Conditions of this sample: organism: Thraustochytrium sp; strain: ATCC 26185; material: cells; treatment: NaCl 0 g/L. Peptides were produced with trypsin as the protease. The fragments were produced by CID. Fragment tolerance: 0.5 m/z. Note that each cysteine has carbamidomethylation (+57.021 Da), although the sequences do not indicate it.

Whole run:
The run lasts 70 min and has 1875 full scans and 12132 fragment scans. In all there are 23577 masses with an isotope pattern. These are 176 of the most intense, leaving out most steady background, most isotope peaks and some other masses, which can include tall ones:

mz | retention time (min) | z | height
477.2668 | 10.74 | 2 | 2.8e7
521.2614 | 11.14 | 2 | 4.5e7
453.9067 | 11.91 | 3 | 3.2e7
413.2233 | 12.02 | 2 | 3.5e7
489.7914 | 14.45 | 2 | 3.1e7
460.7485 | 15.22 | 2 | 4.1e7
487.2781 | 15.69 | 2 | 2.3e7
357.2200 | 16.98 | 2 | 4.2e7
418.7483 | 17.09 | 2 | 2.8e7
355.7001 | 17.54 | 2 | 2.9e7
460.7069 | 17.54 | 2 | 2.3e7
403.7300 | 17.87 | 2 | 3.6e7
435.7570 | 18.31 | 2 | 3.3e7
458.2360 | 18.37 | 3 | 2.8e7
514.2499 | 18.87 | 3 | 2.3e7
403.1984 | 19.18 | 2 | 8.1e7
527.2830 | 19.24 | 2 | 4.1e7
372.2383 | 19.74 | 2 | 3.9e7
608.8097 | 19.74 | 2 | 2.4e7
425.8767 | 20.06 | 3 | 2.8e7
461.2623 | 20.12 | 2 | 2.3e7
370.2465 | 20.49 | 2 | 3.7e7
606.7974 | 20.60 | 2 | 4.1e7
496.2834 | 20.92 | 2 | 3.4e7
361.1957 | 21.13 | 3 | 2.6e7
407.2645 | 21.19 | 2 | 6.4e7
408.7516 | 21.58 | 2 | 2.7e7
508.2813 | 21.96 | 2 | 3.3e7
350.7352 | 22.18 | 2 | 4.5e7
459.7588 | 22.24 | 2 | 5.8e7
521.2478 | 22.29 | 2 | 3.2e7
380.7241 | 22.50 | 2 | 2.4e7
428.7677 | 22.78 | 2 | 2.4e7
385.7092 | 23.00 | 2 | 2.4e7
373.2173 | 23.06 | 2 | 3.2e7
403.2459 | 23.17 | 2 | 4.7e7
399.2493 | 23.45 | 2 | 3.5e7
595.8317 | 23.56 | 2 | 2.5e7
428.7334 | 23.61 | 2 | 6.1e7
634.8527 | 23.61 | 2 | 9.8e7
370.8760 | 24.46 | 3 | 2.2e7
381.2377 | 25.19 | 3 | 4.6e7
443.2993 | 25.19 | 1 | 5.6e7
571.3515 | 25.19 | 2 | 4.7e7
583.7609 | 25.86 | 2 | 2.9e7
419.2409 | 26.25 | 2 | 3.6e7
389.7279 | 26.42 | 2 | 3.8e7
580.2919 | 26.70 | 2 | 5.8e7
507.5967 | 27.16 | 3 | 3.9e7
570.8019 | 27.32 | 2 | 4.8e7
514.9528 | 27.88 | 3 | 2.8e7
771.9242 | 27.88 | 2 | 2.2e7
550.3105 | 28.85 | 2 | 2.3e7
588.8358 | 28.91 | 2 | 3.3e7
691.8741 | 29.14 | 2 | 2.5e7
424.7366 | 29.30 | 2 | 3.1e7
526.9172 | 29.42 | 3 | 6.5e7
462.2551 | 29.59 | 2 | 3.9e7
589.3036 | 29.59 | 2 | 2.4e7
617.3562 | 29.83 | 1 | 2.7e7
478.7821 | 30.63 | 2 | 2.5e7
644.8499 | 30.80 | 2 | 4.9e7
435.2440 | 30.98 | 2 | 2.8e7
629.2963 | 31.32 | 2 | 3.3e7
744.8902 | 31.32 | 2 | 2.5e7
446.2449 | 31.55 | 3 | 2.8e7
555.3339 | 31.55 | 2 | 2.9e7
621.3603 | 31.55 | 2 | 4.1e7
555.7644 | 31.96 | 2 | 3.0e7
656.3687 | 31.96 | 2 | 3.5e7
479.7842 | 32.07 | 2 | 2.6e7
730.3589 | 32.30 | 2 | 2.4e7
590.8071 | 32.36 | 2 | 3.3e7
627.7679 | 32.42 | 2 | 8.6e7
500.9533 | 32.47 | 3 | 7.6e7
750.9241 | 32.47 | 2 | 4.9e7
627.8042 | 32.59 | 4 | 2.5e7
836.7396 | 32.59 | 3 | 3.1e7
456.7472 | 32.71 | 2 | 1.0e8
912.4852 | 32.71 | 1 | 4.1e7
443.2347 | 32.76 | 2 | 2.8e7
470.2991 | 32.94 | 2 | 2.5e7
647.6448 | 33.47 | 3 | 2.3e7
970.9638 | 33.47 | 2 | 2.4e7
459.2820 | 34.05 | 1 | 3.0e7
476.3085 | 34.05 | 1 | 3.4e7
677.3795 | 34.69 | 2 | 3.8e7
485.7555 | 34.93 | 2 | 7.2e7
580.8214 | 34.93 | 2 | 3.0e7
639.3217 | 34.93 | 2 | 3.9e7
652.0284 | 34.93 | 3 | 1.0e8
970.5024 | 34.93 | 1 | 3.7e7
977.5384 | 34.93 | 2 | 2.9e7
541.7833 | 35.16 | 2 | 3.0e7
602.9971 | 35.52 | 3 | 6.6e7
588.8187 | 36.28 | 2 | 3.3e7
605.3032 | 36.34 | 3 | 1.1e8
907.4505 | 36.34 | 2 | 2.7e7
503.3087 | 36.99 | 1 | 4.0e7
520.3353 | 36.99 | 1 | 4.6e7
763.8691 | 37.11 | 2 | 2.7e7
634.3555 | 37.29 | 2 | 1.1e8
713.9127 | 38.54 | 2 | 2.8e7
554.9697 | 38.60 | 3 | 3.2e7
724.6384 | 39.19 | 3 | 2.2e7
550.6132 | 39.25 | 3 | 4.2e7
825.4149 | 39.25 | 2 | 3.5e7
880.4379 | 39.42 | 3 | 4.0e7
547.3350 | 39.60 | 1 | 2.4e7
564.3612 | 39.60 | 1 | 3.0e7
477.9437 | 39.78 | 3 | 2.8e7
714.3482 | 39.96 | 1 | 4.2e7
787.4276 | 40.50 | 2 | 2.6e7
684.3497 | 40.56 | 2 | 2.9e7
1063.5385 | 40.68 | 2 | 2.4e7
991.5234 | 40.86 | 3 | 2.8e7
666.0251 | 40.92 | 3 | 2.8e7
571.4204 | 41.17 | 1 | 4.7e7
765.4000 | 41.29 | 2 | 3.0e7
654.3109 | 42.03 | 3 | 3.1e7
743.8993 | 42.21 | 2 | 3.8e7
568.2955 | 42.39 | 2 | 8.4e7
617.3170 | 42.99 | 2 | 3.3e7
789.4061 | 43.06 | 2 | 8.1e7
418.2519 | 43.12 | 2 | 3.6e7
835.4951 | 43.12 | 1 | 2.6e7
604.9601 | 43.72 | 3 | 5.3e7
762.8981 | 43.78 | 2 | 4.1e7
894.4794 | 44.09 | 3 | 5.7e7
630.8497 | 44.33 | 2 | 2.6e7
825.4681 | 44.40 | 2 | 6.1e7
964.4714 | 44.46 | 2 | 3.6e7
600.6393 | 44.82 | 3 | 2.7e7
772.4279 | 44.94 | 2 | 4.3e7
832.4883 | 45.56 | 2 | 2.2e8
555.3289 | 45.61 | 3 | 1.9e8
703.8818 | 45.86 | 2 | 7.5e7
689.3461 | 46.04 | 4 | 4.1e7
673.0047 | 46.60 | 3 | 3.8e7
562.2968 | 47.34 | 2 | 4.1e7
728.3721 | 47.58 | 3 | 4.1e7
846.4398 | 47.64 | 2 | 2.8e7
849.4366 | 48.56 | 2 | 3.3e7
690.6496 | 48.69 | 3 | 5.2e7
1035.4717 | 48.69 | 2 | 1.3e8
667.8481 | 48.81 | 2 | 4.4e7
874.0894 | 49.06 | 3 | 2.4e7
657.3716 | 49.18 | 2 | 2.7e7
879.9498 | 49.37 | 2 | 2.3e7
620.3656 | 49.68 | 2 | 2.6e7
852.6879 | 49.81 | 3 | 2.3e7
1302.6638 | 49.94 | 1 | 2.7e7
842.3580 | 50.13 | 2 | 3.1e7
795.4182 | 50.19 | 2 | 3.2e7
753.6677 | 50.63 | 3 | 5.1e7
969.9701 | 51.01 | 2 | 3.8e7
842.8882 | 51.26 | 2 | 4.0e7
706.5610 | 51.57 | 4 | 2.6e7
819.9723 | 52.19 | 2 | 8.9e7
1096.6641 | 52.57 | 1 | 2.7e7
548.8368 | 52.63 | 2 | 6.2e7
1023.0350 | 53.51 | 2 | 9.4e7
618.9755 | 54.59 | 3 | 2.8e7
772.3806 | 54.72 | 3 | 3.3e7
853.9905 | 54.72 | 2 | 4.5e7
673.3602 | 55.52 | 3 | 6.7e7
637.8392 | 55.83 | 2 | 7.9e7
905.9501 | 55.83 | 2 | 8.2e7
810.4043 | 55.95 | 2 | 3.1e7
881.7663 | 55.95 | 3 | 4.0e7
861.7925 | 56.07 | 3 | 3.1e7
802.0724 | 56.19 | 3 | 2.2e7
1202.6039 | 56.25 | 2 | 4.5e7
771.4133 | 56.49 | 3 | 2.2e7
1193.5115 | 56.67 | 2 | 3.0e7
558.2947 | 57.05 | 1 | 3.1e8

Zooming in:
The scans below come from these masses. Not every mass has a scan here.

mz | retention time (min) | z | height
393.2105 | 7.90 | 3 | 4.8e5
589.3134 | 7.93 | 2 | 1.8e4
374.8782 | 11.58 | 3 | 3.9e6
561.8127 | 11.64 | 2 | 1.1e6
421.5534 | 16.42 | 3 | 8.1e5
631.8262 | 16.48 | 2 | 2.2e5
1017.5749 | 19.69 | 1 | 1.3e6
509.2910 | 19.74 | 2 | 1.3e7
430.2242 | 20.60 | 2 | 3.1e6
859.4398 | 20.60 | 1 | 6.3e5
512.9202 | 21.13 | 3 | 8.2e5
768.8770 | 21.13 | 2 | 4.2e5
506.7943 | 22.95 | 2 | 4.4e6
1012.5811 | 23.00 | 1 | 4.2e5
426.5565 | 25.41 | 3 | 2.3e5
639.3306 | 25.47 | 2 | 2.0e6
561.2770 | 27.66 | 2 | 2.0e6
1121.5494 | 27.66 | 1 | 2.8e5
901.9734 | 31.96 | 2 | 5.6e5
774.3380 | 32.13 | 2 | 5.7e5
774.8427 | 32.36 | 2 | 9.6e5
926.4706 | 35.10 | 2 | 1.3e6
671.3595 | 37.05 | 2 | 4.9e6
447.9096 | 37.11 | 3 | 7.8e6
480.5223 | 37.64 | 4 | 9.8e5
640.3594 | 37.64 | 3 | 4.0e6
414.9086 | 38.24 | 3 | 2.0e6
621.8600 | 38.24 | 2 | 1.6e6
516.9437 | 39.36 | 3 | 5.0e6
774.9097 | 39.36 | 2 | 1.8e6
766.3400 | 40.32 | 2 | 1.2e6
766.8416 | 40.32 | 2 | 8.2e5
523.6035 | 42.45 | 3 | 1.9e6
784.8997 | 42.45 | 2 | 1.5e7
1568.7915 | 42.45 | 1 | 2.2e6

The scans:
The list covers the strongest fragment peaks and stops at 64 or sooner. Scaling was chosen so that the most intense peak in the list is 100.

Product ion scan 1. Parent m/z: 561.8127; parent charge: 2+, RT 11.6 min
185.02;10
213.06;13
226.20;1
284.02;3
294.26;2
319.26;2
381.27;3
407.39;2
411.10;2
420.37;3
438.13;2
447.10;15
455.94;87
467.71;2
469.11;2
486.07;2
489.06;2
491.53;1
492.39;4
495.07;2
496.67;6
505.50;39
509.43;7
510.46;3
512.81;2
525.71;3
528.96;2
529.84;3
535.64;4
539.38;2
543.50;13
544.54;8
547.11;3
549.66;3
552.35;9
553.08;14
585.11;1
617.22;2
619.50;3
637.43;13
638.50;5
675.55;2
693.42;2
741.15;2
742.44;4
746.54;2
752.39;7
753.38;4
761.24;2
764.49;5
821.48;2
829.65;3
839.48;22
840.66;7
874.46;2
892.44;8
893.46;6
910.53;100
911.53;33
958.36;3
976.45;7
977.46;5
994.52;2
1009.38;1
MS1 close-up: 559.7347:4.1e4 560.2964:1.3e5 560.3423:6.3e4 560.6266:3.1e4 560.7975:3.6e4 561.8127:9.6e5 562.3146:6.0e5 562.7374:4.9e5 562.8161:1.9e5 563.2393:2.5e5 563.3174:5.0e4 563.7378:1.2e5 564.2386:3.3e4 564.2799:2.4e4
Annotated peaks: 294.26 y2 +FK, 381.27 y3 +S, 509.43 y4 +Q, 637.43 y5 +K, 752.39 y6 +D, 839.48 y7 +S, 420.37 y7²⁺, 910.53 y8 +A, 455.94 y8²⁺, 505.50 y9²⁺ +V, 213.06 b2 +IV, 742.44 b7, 976.45 b9 +SF, 821.48 y7-H2O, 892.44 y8-H2O, 553.08 precursor-H2O²⁺, 510.46 y4 13C, 638.50 y5 13C, 753.38 y6 13C, 840.66 y7 13C, 911.53 y8 13C, 977.46 b9 13C
Suggested sequence: IVASDKQSFK (99%)

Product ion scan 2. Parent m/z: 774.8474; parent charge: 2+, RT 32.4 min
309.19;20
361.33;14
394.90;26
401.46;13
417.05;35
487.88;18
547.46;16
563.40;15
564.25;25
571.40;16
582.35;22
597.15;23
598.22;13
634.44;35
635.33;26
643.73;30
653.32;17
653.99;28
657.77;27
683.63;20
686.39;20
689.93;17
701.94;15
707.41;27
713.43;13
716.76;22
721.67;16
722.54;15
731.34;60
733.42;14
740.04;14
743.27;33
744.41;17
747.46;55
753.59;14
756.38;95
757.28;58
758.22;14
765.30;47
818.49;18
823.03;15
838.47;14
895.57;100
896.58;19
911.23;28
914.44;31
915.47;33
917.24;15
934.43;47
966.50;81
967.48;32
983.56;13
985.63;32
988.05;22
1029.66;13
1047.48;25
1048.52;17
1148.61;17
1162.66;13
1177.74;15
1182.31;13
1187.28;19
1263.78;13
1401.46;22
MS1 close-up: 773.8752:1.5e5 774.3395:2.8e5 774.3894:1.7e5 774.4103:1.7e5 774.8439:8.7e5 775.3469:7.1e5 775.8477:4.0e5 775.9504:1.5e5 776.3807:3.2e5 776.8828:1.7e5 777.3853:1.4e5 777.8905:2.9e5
Annotated peaks: 361.33 y3 +SVR, 547.46 y5 +DA, 707.41 y6 +C, 838.47 y7 +M, 895.57 y8 +G, 966.50 y9 +A, 582.35 b5, 653.32 b6 +A, 1148.61 y11-H2O, 564.25 b5-H2O, 983.56 b9-H2O, 765.30 precursor-H2O²⁺, 896.58 y8 13C, 967.48 y9 13C
Suggested sequence: YAM(ox)SLAGMCDASVR isolated at M+1 (99%)

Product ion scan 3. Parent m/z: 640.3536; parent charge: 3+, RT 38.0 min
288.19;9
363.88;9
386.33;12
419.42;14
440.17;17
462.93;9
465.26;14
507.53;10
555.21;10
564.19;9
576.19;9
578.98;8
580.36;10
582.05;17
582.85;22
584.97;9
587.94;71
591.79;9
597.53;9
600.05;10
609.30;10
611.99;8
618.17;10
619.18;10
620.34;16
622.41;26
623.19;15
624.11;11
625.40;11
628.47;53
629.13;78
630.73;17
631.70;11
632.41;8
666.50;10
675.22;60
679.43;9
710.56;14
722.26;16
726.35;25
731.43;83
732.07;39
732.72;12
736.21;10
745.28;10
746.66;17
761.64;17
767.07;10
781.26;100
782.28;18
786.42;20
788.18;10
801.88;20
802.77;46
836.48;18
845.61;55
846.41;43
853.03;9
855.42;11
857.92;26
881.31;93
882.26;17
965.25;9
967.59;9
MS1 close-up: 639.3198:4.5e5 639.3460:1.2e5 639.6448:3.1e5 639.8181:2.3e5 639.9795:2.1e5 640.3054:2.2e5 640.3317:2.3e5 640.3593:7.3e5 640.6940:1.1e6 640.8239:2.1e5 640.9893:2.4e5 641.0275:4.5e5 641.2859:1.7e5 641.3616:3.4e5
Annotated peaks: 726.35 y7, 855.42 y8 +E, 582.05 y11²⁺ +HGL, 675.22 y13²⁺ +AD, 731.43 y14²⁺ +L, 781.26 y15²⁺ +V, 845.61 y16²⁺ +E, 881.31 y17²⁺ +A, 587.94 y17³⁺, 597.53 b12²⁺, 440.17 b5-H2O
Suggested sequence: SAAEVLADHGLEPIKLGAK (90%)

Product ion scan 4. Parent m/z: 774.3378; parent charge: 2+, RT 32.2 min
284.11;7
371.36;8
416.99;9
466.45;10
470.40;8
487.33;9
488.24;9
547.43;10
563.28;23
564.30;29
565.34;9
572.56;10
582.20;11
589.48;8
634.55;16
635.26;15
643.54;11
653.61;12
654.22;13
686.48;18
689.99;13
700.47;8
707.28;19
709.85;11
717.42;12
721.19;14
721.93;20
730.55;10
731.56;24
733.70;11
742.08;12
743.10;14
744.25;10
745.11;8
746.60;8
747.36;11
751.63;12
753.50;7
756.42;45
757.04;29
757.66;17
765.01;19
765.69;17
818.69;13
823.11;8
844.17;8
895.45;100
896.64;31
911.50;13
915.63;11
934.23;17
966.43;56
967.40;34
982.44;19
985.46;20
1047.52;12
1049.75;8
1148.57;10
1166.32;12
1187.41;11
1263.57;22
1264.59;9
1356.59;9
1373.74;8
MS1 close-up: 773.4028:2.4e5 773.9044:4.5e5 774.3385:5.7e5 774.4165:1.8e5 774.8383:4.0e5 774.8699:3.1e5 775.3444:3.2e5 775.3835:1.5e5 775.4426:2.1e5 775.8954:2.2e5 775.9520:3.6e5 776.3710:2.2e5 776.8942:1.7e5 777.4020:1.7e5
Annotated peaks: 547.43 y5, 707.28 y6 +C, 895.45 y8 +GM, 966.43 y9 +A, 582.20 b5, 1187.41 b11, 1373.74 b13 +SV, 1148.57 y11-H2O, 564.30 b5-H2O, 635.26 b6-H2O, 565.34 b5-H2O 13C, 896.64 y8 13C, 967.40 y9 13C
Suggested sequence: YAM(ox)SLAGMCDASVR (99%)

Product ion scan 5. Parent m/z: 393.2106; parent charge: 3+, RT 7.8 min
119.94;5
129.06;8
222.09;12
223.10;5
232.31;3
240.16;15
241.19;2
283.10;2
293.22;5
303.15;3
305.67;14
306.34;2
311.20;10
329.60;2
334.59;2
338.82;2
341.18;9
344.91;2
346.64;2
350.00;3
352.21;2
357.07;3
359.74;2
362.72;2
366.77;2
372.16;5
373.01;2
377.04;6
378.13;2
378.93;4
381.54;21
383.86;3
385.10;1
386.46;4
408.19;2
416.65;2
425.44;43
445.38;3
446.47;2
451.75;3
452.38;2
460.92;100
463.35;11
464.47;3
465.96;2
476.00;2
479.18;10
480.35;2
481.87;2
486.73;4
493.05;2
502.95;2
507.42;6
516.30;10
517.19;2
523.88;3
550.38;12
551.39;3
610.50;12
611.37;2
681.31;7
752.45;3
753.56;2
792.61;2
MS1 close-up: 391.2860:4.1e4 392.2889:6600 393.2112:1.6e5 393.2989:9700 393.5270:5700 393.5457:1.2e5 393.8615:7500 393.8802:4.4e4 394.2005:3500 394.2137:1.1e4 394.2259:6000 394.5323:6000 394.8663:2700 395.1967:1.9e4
Annotated peaks: 303.15 y2 +RK, 463.35 y3 +C, 610.50 y4 +F, 305.67 y4²⁺, 681.31 y5 +A, 341.18 y5²⁺, 752.45 y6 +A, 377.04 y6²⁺, 425.44 y7²⁺ +P, 460.92 y8²⁺ +A, 516.30 b9²⁺, 129.06 y1-H2O, 445.38 y3-H2O, 311.20 b3-H2O, 550.38 b6-H2O, 240.16 b2-H2O or b5-H2O²⁺, 464.47 y3 13C, 611.37 y4 13C, 753.56 y6 13C
Suggested sequence: EKAPAAFCRK (99%)

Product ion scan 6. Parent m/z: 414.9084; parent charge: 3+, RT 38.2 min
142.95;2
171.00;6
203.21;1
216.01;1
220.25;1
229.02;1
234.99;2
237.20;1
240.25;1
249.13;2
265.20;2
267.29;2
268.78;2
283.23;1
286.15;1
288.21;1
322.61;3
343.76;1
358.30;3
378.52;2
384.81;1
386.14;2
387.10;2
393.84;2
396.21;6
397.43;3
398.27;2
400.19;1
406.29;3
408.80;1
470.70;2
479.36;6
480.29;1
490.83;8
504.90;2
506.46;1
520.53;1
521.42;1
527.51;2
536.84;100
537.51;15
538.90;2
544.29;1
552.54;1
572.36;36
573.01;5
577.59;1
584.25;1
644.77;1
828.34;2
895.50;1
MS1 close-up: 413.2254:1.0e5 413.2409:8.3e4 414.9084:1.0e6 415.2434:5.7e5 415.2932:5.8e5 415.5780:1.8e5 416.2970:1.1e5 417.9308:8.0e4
Annotated peaks: 322.61 y5²⁺, 828.34 y7 +LA, 479.36 y8²⁺ +E, 536.84 y9²⁺ +D, 572.36 y10²⁺ +A, 171.00 b2 +VA
Suggested sequence: VADELADILKR (99%)

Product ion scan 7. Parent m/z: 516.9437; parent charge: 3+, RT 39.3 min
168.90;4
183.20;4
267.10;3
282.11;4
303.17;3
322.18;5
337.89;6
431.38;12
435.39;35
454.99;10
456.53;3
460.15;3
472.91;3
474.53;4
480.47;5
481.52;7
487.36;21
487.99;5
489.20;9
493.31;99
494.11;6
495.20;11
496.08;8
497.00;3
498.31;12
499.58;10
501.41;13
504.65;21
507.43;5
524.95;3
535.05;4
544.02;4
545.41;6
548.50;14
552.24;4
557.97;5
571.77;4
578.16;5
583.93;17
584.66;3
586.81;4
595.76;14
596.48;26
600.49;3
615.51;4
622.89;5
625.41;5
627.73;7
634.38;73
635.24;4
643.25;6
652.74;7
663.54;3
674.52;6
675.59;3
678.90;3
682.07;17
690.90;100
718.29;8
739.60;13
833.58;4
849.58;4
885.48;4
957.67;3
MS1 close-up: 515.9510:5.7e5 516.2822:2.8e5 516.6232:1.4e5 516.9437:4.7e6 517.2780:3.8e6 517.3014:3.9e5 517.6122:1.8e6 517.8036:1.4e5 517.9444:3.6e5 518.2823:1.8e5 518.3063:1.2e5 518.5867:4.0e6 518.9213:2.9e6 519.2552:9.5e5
Annotated peaks: 435.39 y3 +LFR, 548.50 y4 +I, 663.54 y5 +D, 583.93 y9²⁺, 634.38 y10²⁺ +T, 690.90 y11²⁺ +L, 739.60 y12²⁺ +P, 493.31 y12³⁺, 643.25 b6, 501.41 b9²⁺ +KDD, 557.97 b10²⁺ +I, 682.07 y11-H2O²⁺
Suggested sequence: APLTMEKDDILFR (99%)

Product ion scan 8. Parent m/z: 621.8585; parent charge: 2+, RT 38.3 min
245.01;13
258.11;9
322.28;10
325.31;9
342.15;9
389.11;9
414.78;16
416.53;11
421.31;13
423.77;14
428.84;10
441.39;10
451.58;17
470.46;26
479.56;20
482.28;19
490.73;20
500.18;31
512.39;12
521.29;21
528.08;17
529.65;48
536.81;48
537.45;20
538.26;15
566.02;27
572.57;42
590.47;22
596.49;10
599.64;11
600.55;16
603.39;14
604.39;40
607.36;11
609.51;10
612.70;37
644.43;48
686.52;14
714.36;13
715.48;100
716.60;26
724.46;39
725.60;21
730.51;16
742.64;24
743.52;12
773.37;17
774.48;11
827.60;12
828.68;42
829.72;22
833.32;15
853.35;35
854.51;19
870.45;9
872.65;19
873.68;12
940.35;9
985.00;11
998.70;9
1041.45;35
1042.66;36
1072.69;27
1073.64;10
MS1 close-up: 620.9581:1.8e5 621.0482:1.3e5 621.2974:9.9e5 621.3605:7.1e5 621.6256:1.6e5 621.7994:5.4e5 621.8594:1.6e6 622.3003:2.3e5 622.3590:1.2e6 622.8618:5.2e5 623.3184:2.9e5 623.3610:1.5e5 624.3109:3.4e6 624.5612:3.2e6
The same neutral mass as scan 6, at another charge and at about the same time. Shared peaks include that scan's y7, y8²⁺, y9²⁺ and y10²⁺.
Annotated peaks: 416.53 y3 +LKR, 529.65 y4 +I, 644.43 y5 +D, 715.48 y6 +A, 828.68 y7 +L, 479.56 y8²⁺ +E, 1072.69 y9 +D, 536.81 y9²⁺, 572.57 y10²⁺ +A, 714.36 b7, 827.60 b8 +I, 512.39 y4-NH3, 258.11 a3, 612.70 precursor-H2O²⁺, 716.60 y6 13C, 829.72 y7 13C, 1073.64 y9 13C
Suggested sequence: VADELADILKR (99%)

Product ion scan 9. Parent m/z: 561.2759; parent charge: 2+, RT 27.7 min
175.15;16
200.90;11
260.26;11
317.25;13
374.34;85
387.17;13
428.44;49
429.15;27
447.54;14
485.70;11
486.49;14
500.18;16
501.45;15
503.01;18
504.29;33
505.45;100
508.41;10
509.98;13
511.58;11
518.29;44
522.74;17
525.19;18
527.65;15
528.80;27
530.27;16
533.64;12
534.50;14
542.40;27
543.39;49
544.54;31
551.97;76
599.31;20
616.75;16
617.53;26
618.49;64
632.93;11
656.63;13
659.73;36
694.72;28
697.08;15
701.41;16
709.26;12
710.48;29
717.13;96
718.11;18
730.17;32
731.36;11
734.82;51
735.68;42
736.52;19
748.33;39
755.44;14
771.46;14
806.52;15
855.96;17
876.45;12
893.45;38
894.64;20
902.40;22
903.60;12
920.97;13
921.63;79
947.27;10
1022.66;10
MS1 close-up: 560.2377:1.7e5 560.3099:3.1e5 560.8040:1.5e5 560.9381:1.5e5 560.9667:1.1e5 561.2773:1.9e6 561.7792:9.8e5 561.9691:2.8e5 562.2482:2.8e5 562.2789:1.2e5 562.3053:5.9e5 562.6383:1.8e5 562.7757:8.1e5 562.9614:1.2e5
Annotated peaks: 175.15 y1 +R, 317.25 y3 +AA, 374.34 y4 +G, 505.45 y5 +M, 618.49 y6 +L, 806.52 y8 +GM, 921.63 y9 +D, 1022.66 y10 +T, 504.29 b5, 617.53 b6 +L, 748.33 b7 +M, 876.45 b9 +GA, 551.97 precursor-H2O²⁺
Suggested sequence: VTDGMLMGAAR (99%)

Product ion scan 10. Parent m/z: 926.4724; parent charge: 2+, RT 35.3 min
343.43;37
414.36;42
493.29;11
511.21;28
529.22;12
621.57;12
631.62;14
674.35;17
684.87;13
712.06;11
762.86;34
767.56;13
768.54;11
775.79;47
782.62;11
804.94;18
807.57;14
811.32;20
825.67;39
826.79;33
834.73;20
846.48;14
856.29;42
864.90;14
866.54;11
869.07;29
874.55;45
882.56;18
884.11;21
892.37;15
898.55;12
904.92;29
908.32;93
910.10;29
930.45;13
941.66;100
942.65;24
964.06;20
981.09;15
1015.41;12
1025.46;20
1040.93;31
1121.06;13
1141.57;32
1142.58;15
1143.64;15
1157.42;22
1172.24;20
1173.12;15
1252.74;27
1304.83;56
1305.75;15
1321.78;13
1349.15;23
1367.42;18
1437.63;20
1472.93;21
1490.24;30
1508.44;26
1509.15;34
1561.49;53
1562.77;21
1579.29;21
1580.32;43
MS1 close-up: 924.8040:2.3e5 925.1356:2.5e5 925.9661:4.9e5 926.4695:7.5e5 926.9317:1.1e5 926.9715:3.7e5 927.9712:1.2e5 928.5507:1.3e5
Annotated peaks: 343.43 y3 +APR, 414.36 y4 +A, 941.66 y10, 1040.93 y11 +V, 1141.57 y12 +T, 1304.83 y13 +Y, 811.32 b8, 1025.46 b10 +VD, 529.22 b6-H2O, 1562.77 b17-NH3, 882.56 y18²⁺ or a9, 942.65 y10 13C, 1142.58 y12 13C, 1305.75 y13 13C
Suggested sequence: STTGSIYTVDGGNIAAAPR isolated at M+1 (99%)

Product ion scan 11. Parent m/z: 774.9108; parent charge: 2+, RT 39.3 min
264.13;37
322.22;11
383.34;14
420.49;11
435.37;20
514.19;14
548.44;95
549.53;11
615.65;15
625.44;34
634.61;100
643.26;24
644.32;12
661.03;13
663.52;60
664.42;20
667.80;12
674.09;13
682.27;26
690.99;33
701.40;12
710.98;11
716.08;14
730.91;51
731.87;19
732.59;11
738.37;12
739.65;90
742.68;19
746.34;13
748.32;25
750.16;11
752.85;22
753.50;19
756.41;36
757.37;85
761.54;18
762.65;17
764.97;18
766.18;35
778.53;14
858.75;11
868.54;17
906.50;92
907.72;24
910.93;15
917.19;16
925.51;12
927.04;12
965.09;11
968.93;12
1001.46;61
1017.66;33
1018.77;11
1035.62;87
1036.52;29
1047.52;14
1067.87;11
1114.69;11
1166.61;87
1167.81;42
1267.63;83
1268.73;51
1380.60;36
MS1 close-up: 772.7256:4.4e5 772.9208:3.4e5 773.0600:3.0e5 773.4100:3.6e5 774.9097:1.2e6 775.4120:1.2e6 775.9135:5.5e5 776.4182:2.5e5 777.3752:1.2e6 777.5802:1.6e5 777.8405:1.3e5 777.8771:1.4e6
Same neutral mass as scan 7, at another charge and at about the same time. The peaks in common include scan 7's b6, y3, y4, y5, y10²⁺, y11²⁺ and y12²⁺.
Annotated peaks: 322.22 y2 +FR, 435.37 y3 +L, 548.44 y4 +I, 663.52 y5 +D, 778.53 y6 +D, 906.50 y7 +K, 1035.62 y8 +E, 1166.61 y9 +M, 1267.63 y10 +T, 634.61 y10²⁺, 1380.60 y11 +L, 690.99 y11²⁺, 739.65 y12²⁺ +P, 383.34 b4, 514.19 b5 +M, 643.26 b6 +E, 1001.46 b9 +KDD, 1114.69 b10 +I, 264.13 b3-H2O, 766.18 precursor-H2O²⁺, 549.53 y4 13C, 644.32 b6 13C, 664.42 y5 13C, 1036.52 y8 13C, 1167.81 y9 13C, 1268.73 y10 13C
Suggested sequence: APLTMEKDDILFR (99%)

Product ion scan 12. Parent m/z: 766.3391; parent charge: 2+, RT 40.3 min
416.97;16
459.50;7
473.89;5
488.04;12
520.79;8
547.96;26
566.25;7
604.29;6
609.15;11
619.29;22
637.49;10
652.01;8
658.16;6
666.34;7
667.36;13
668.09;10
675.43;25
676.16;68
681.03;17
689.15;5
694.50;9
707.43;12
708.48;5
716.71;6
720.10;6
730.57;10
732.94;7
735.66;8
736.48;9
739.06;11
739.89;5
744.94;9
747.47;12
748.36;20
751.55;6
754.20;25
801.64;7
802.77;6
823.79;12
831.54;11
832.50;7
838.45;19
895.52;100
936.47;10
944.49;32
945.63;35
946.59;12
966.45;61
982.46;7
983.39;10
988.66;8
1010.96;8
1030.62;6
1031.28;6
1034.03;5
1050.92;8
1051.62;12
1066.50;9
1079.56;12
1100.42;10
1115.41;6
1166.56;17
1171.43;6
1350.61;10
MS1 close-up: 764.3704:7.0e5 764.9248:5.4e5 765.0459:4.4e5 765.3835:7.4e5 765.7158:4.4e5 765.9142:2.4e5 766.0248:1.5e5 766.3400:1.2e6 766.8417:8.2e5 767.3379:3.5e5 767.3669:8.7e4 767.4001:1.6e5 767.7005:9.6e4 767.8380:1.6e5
Against scan 4, this peptide measures about 16.00 Da lighter. The peaks in common include scan 4's y6, y8 and y9. Shifted by that mass: that scan's b5 to 566.25, b11 to 1171.43.
Annotated peaks: 707.43 y6, 838.45 y7 +M, 895.52 y8 +G, 966.45 y9 +A, 1079.56 y10 +L, 1166.56 y11 +S, 566.25 b5, 637.49 b6 +A, 694.50 b7 +G, 1100.42 b10 +MCD, 1171.43 b11 +A, 676.16 y13-H2O²⁺, 619.29 b6-H2O, 666.34 a7, 708.48 y6 13C
Suggested sequence: YAMSLAGMCDASVR (99%)

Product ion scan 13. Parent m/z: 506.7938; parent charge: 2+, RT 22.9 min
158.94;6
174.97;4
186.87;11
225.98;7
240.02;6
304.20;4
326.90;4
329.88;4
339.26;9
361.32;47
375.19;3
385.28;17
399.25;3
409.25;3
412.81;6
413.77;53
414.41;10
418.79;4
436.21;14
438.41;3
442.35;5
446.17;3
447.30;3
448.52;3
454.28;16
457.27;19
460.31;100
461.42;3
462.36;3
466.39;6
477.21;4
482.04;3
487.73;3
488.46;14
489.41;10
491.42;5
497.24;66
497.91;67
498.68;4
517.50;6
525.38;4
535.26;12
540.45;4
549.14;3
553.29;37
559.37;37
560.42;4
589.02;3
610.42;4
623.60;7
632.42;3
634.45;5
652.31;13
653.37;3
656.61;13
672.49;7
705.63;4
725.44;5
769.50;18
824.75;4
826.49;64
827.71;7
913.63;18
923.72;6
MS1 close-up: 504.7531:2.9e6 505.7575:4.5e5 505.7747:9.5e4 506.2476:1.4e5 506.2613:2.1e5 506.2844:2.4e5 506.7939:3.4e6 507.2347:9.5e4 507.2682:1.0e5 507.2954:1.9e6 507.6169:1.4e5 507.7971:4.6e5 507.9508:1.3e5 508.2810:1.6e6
Annotated peaks: 304.20 y2 +ER, 361.32 y3 +G, 460.31 y4 +V, 559.37 y5 +V, 672.49 y6 +L, 769.50 y7 +P, 385.28 y7²⁺, 826.49 y8 +G, 413.77 y8²⁺, 913.63 y9 +S, 457.27 y9²⁺, 186.87 b2 +VS, 454.28 b5 +GPL, 553.29 b6 +V, 652.31 b7 +V, 442.35 y4-H2O, 436.21 b5-H2O, 535.26 b6-H2O, 634.45 b7-H2O, 497.91 precursor-H2O²⁺, 461.42 y4 13C, 560.42 y5 13C, 653.37 b7 13C
Suggested sequence: VSGPLVVGER (99%)

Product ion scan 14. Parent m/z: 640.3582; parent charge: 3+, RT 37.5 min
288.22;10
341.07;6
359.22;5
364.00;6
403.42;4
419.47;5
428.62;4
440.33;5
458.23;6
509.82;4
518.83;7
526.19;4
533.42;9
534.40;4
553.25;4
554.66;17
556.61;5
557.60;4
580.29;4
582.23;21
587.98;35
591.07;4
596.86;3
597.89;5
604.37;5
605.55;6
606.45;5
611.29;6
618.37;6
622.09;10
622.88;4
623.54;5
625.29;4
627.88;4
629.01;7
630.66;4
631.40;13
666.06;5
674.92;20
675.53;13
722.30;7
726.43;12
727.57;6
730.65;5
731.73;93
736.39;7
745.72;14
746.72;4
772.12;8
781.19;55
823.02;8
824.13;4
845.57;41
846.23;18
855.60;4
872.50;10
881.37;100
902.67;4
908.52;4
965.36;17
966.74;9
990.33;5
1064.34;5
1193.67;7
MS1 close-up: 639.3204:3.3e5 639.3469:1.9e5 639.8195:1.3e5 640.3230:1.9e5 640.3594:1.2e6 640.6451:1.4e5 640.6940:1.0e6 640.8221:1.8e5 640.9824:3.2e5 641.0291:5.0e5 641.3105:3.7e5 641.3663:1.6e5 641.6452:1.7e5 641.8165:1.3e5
Same precursor as scan 3. The peaks in common include scan 3's y7, y8, y13²⁺, y14²⁺, y15²⁺, y16²⁺, y17²⁺ and y17³⁺.
Annotated peaks: 726.43 y7, 855.60 y8 +E, 674.92 y13²⁺, 731.73 y14²⁺ +L, 781.19 y15²⁺ +V, 845.57 y16²⁺ +E, 881.37 y17²⁺ +A, 587.98 y17³⁺, 359.22 b4, 458.23 b5 +V, 1193.67 b12, 823.02 b16²⁺, 553.25 b6-H2O, 727.57 y7 13C
Suggested sequence: SAAEVLADHGLEPIKLGAK (99%)

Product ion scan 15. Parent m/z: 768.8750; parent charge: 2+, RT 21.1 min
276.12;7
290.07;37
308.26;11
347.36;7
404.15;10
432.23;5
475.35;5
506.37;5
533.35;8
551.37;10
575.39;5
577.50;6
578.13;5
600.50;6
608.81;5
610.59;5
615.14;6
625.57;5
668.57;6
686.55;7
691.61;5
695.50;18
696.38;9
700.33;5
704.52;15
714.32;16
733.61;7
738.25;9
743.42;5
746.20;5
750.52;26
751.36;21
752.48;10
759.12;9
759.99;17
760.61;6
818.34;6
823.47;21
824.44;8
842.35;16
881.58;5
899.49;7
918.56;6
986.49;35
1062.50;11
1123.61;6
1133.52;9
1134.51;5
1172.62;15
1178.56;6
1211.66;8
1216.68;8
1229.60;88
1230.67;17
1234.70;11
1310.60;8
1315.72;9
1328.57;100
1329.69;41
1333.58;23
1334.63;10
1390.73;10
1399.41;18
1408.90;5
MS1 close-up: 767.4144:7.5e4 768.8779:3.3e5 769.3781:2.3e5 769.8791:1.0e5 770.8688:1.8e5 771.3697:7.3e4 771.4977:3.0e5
Annotated peaks: 475.35 y5, 695.50 y7 +GY, 823.47 y9 +GA, 986.49 y10 +Y, 1172.62 y12 +GE, 1229.60 y13 +G, 1328.57 y14 +V, 700.33 y15²⁺ +A, 308.26 b3 +HAV, 551.37 b6 +GGE, 714.32 b7 +Y, 842.35 b9 +GA, 899.49 b10 +G, 1062.50 b11 +Y, 1133.52 b12 +A, 1234.70 b13 +T, 1333.58 b14 +V, 1390.73 b15 +G, 1211.66 y13-H2O, 1310.60 y14-H2O, 290.07 b3-H2O, 347.36 b4-H2O, 533.35 b6-H2O, 881.58 b10-H2O, 1216.68 b13-H2O, 1315.72 b14-H2O, 686.55 a7, 743.42 a8, 404.15 y4 or b5-H2O, 759.99 precursor-H2O²⁺, 1134.51 b12 13C, 1230.67 y13 13C, 1329.69 y14 13C, 1334.63 b14 13C
Suggested sequence: HAVGGEYGAGYATVGK (99%)

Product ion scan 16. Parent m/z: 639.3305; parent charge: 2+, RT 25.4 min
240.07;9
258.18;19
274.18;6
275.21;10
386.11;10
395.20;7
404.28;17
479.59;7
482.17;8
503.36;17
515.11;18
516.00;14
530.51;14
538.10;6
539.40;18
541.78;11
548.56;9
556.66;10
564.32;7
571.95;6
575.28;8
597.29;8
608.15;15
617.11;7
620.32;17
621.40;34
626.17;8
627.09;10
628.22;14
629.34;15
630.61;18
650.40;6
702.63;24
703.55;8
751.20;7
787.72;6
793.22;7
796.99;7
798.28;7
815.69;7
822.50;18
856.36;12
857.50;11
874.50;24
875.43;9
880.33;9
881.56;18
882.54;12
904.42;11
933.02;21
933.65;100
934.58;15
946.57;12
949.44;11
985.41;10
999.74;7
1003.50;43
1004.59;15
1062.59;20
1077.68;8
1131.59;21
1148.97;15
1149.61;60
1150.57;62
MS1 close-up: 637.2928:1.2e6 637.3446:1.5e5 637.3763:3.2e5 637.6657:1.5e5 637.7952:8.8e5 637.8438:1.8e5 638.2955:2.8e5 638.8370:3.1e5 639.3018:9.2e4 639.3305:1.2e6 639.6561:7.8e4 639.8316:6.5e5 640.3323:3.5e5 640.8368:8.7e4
Annotated peaks: 275.21 y2 +QK, 404.28 y3 +E, 503.36 y4 +V, 650.40 y5 +F, 933.65 y7 +PW, 1062.59 y8 +E, 1149.61 y9 +S, 575.28 y9²⁺, 628.22 b5, 874.50 b7 +FV, 1003.50 b8 +E, 1131.59 b9 +Q, 258.18 y2-NH3, 630.61 precursor-H2O²⁺, 875.43 b7 13C, 934.58 y7 13C, 1004.59 b8 13C
Suggested sequence: KSEPWFVEQK (99%)

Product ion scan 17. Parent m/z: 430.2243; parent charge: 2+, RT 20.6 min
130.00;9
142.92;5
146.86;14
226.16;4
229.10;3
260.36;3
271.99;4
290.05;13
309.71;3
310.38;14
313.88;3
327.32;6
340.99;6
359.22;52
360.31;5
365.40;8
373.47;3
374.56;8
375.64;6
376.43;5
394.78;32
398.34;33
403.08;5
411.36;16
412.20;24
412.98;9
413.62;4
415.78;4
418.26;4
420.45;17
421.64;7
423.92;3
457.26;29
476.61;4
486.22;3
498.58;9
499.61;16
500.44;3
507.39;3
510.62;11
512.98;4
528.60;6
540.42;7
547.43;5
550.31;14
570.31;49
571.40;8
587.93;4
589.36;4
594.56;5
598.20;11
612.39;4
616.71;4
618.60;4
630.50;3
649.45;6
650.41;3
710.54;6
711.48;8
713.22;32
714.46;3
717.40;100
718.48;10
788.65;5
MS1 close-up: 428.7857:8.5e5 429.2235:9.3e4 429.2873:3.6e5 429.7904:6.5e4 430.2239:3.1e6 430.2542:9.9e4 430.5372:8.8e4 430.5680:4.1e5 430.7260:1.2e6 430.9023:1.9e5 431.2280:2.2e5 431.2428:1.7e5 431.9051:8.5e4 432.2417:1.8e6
Annotated peaks: 310.38 y2 +YK, 457.26 y3 +F, 570.31 y4 +I, 717.40 y5 +M(ox), 359.22 y5²⁺, 394.78 y6²⁺ +A, 290.05 b3 +AAM(ox), 403.08 b4 +I, 550.31 b5 +F, 713.22 b6 +Y, 130.00 y1-NH3, 571.40 y4 13C, 718.48 y5 13C
Suggested sequence: AAM(ox)IFYK (99%)

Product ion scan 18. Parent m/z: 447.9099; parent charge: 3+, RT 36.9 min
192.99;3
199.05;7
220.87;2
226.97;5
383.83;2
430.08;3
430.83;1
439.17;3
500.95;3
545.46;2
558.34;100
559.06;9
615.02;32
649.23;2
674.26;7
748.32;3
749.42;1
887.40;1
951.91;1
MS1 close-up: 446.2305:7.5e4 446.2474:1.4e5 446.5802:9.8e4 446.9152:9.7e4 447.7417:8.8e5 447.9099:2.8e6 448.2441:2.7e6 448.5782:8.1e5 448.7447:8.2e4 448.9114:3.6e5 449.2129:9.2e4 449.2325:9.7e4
Annotated peaks: 649.23 y5, 887.40 y7 +TH, 500.95 y8²⁺ +L, 558.34 y9²⁺ +D, 615.02 y10²⁺ +L, 226.97 b2 +LL, 199.05 a2
Suggested sequence: LLDLTHEELMK (98%)

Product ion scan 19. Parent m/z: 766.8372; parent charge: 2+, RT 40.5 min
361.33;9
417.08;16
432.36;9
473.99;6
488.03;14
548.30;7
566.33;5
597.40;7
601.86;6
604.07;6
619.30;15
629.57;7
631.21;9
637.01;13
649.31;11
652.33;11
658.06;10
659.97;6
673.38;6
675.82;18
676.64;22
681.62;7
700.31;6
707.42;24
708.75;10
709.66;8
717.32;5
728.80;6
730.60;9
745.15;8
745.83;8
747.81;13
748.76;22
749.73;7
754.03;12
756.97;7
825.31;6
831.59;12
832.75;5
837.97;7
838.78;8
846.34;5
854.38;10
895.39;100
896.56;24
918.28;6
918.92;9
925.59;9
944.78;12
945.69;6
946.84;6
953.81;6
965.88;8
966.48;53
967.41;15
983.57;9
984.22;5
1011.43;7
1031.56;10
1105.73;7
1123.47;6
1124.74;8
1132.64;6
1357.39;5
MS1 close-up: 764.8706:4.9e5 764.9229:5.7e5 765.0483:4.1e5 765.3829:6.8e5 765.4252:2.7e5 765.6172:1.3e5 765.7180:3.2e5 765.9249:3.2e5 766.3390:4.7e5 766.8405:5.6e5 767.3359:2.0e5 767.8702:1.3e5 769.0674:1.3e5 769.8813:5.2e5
Annotated peaks: 361.33 y3 +SVR, 432.36 y4 +A, 707.42 y6 +CD, 895.39 y8 +GM, 966.48 y9 +A, 649.31 y12²⁺ +MSL, 566.33 b5, 825.31 b8 +AGM, 675.82 y13-H2O²⁺, 548.30 b5-H2O, 619.30 b6-H2O, 896.56 y8 13C
Suggested sequence: YAMSLAGMCDASVR isolated at M+1 (99%)

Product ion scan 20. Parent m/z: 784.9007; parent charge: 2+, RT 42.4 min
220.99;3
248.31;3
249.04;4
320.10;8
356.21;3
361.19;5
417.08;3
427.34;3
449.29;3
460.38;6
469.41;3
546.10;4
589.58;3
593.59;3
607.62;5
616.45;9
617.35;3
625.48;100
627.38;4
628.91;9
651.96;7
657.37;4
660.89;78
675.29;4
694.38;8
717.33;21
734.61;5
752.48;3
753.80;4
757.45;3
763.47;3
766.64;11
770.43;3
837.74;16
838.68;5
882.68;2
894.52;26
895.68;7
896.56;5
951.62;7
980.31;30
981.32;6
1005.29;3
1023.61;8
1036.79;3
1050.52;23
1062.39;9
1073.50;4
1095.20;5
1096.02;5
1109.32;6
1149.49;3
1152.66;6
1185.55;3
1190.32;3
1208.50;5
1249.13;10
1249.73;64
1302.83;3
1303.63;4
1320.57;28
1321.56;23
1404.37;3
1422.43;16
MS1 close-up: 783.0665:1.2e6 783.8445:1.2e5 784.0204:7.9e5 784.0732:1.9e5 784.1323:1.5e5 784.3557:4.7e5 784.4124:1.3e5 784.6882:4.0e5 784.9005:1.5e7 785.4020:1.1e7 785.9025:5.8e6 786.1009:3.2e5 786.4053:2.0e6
Annotated peaks: 248.31 y2 +TK, 361.19 y3 +L, 460.38 y4 +V, 694.38 y6 +SM(ox), 894.52 y8 +IS, 1023.61 y9 +E, 1152.66 y10 +E, 1249.73 y11 +P, 625.48 y11²⁺, 1320.57 y12 +A, 660.89 y12²⁺, 249.04 b2 +TF, 320.10 b3 +A, 417.08 b4 +P, 546.10 b5 +E, 675.29 b6 +E, 1109.32 b10, 1208.50 b11 +V, 1422.43 b13 +LT, 763.47 y7-H2O, 616.45 y11-H2O²⁺, 657.37 b6-H2O, 770.43 b7-H2O, 220.99 a2, 895.68 y8 13C
Suggested sequence: TFAPEEISSM(ox)VLTK (99%)

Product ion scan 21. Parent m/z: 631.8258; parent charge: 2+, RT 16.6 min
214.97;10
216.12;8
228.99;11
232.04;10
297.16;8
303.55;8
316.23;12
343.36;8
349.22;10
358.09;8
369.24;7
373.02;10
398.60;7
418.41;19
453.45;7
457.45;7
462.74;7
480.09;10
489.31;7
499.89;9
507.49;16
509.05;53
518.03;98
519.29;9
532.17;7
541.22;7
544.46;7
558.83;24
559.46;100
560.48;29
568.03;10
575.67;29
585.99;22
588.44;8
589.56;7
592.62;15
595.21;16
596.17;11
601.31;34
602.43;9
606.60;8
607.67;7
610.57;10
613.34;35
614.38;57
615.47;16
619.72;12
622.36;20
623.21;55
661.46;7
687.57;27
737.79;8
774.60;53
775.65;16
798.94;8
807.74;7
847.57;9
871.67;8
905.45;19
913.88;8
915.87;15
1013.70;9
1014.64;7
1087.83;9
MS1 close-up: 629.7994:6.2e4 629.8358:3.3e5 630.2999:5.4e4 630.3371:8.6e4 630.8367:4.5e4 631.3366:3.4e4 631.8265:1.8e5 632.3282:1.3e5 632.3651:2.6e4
Annotated peaks: 349.22 y3 +SSR, 559.46 y5 +PI, 687.57 y6 +K, 774.60 y7 +S, 453.45 y8²⁺ +M, 518.03 y9²⁺ +E, 575.67 y10²⁺ +D, 489.31 b4, 509.05 y9-H2O²⁺, 623.21 precursor-H2O²⁺, 560.48 y5 13C, 775.65 y7 13C
Suggested sequence: LDEMSKPISSR (99%)

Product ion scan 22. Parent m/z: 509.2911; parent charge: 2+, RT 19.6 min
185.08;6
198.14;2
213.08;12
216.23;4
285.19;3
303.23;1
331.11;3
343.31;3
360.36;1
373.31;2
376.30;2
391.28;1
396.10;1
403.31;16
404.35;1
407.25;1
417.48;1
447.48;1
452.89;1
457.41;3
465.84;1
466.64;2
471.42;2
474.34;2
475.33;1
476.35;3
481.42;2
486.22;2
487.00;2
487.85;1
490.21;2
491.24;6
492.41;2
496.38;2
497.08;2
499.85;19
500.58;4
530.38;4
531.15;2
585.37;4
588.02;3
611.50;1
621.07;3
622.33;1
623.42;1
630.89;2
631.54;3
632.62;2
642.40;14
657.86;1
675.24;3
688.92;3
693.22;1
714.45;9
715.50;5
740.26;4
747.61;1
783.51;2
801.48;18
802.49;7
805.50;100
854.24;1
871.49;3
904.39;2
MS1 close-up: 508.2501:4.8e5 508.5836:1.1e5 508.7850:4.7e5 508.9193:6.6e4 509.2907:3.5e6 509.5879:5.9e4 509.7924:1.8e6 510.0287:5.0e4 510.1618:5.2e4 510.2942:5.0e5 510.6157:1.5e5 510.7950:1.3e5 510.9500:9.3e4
Annotated peaks: 343.31 y3 +PVK, 457.41 y4 +N, 585.37 y6 +AG, 642.40 y7 +G, 805.50 y8 +Y, 403.31 y8²⁺, 213.08 b2 +IV, 376.30 b3 +Y, 675.24 b7, 871.49 b9 +PV, 476.35 a5, 499.85 precursor-H2O²⁺
Suggested sequence: IVYGAGNPVK (99%)

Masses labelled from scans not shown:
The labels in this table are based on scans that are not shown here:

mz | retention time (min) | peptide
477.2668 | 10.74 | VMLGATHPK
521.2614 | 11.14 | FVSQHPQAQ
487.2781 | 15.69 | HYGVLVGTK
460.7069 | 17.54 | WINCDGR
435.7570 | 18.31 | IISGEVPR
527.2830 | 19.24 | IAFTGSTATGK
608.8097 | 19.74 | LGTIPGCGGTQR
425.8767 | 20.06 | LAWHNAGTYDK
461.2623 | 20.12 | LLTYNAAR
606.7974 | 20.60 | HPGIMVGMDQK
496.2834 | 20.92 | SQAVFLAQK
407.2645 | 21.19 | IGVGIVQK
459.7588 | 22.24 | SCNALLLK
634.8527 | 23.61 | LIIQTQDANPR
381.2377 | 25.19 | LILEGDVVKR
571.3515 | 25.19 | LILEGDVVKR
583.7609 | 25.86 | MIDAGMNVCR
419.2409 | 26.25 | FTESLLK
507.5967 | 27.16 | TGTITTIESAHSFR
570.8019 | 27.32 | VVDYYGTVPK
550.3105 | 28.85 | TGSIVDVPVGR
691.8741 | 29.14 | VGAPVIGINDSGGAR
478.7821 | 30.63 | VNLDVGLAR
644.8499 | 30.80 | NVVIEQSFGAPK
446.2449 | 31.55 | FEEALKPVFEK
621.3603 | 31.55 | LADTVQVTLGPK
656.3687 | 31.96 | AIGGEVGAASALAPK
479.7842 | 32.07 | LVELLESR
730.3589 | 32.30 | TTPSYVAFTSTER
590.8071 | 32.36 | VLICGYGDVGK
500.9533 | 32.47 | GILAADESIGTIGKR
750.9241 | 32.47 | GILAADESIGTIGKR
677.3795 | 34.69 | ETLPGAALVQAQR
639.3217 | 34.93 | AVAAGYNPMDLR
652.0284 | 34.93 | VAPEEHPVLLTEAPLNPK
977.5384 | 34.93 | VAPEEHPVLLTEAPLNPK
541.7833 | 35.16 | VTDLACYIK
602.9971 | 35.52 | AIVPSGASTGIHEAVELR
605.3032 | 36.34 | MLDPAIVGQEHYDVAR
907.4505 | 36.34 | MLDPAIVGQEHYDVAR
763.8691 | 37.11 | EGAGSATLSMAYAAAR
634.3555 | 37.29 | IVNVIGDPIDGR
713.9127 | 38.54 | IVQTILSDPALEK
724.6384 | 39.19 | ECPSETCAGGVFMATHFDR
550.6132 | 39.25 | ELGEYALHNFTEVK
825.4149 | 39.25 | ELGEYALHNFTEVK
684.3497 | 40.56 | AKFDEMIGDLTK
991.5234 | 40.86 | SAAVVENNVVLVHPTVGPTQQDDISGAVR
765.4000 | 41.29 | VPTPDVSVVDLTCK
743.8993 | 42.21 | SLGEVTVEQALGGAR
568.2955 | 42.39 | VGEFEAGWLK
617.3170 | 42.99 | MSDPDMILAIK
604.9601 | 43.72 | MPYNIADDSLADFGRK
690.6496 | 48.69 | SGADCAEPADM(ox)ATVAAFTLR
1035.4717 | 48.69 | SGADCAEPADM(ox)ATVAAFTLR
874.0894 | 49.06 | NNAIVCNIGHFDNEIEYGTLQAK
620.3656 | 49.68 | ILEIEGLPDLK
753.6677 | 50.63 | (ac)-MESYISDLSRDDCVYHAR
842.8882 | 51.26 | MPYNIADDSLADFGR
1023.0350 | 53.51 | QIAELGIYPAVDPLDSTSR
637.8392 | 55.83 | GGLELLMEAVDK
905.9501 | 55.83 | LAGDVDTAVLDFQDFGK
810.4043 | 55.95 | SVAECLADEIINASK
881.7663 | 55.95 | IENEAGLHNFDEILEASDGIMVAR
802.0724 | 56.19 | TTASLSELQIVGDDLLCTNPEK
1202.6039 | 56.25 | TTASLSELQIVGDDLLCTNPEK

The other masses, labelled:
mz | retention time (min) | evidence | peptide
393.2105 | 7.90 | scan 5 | EKAPAAFCRK
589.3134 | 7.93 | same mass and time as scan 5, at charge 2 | EKAPAAFCRK
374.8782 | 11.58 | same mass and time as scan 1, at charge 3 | IVASDKQSFK
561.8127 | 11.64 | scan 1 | IVASDKQSFK
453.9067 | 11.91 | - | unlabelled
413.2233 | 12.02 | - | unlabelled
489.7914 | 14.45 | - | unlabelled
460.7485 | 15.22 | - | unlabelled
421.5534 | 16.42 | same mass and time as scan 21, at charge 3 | LDEMSKPISSR
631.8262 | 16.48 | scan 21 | LDEMSKPISSR
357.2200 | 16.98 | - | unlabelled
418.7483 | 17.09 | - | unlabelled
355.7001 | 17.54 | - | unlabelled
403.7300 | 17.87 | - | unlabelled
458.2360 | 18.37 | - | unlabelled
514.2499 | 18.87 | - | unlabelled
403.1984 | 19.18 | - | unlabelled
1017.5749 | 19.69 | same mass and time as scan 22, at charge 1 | IVYGAGNPVK
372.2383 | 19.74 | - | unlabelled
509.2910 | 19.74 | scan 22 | IVYGAGNPVK
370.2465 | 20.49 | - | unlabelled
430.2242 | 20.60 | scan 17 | AAM(ox)IFYK
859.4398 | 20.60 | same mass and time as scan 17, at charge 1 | AAM(ox)IFYK
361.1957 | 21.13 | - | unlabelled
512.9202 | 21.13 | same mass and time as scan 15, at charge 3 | HAVGGEYGAGYATVGK
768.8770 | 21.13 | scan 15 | HAVGGEYGAGYATVGK
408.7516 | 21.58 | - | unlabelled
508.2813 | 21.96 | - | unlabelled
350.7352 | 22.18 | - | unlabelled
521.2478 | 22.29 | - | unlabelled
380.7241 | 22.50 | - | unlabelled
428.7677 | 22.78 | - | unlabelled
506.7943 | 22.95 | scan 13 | VSGPLVVGER
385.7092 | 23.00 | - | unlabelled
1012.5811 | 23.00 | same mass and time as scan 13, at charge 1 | VSGPLVVGER
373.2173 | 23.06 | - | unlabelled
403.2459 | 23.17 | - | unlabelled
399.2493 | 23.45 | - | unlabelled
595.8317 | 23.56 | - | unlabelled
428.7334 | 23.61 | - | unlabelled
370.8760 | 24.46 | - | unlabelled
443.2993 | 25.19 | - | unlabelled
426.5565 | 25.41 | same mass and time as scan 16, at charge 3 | KSEPWFVEQK
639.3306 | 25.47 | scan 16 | KSEPWFVEQK
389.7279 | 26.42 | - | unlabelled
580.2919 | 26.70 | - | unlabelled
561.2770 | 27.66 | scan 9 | VTDGMLMGAAR
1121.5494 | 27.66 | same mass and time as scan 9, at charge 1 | VTDGMLMGAAR
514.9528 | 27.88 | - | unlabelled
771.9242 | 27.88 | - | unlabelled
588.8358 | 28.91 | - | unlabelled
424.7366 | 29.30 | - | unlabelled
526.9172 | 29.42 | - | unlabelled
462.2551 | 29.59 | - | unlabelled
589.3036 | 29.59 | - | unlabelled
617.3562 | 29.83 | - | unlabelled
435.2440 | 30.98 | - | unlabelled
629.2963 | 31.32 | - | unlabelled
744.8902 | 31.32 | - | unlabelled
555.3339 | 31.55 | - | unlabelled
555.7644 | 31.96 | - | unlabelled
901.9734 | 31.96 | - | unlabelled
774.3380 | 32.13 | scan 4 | YAM(ox)SLAGMCDASVR
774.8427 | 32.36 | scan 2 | YAM(ox)SLAGMCDASVR isolated at M+1
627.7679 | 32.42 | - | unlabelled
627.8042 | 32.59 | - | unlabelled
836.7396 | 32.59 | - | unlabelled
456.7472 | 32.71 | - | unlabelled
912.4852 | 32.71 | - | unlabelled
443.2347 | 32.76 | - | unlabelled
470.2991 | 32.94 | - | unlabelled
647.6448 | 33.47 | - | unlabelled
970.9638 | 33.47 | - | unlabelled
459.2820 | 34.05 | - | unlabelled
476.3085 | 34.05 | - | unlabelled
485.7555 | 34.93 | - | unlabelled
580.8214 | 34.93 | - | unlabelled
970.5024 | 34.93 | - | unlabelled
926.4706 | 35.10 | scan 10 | STTGSIYTVDGGNIAAAPR isolated at M+1
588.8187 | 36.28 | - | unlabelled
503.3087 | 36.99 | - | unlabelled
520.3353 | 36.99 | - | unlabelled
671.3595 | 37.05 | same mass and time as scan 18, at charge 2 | LLDLTHEELMK
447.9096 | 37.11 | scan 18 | LLDLTHEELMK
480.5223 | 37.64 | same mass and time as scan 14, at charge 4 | SAAEVLADHGLEPIKLGAK
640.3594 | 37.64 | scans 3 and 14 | SAAEVLADHGLEPIKLGAK
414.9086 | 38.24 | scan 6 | VADELADILKR
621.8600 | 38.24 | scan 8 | VADELADILKR
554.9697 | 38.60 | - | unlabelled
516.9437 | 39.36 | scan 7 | APLTMEKDDILFR
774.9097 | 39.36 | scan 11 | APLTMEKDDILFR
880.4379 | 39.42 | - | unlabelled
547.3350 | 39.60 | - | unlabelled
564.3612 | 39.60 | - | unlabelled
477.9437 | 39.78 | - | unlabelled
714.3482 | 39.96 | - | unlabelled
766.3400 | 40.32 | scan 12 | YAMSLAGMCDASVR
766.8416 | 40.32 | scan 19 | YAMSLAGMCDASVR isolated at M+1
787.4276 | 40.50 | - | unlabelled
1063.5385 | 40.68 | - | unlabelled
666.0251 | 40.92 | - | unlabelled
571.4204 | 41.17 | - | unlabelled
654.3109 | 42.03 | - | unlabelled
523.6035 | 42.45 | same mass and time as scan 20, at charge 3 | TFAPEEISSM(ox)VLTK
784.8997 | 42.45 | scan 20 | TFAPEEISSM(ox)VLTK
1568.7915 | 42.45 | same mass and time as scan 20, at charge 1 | TFAPEEISSM(ox)VLTK
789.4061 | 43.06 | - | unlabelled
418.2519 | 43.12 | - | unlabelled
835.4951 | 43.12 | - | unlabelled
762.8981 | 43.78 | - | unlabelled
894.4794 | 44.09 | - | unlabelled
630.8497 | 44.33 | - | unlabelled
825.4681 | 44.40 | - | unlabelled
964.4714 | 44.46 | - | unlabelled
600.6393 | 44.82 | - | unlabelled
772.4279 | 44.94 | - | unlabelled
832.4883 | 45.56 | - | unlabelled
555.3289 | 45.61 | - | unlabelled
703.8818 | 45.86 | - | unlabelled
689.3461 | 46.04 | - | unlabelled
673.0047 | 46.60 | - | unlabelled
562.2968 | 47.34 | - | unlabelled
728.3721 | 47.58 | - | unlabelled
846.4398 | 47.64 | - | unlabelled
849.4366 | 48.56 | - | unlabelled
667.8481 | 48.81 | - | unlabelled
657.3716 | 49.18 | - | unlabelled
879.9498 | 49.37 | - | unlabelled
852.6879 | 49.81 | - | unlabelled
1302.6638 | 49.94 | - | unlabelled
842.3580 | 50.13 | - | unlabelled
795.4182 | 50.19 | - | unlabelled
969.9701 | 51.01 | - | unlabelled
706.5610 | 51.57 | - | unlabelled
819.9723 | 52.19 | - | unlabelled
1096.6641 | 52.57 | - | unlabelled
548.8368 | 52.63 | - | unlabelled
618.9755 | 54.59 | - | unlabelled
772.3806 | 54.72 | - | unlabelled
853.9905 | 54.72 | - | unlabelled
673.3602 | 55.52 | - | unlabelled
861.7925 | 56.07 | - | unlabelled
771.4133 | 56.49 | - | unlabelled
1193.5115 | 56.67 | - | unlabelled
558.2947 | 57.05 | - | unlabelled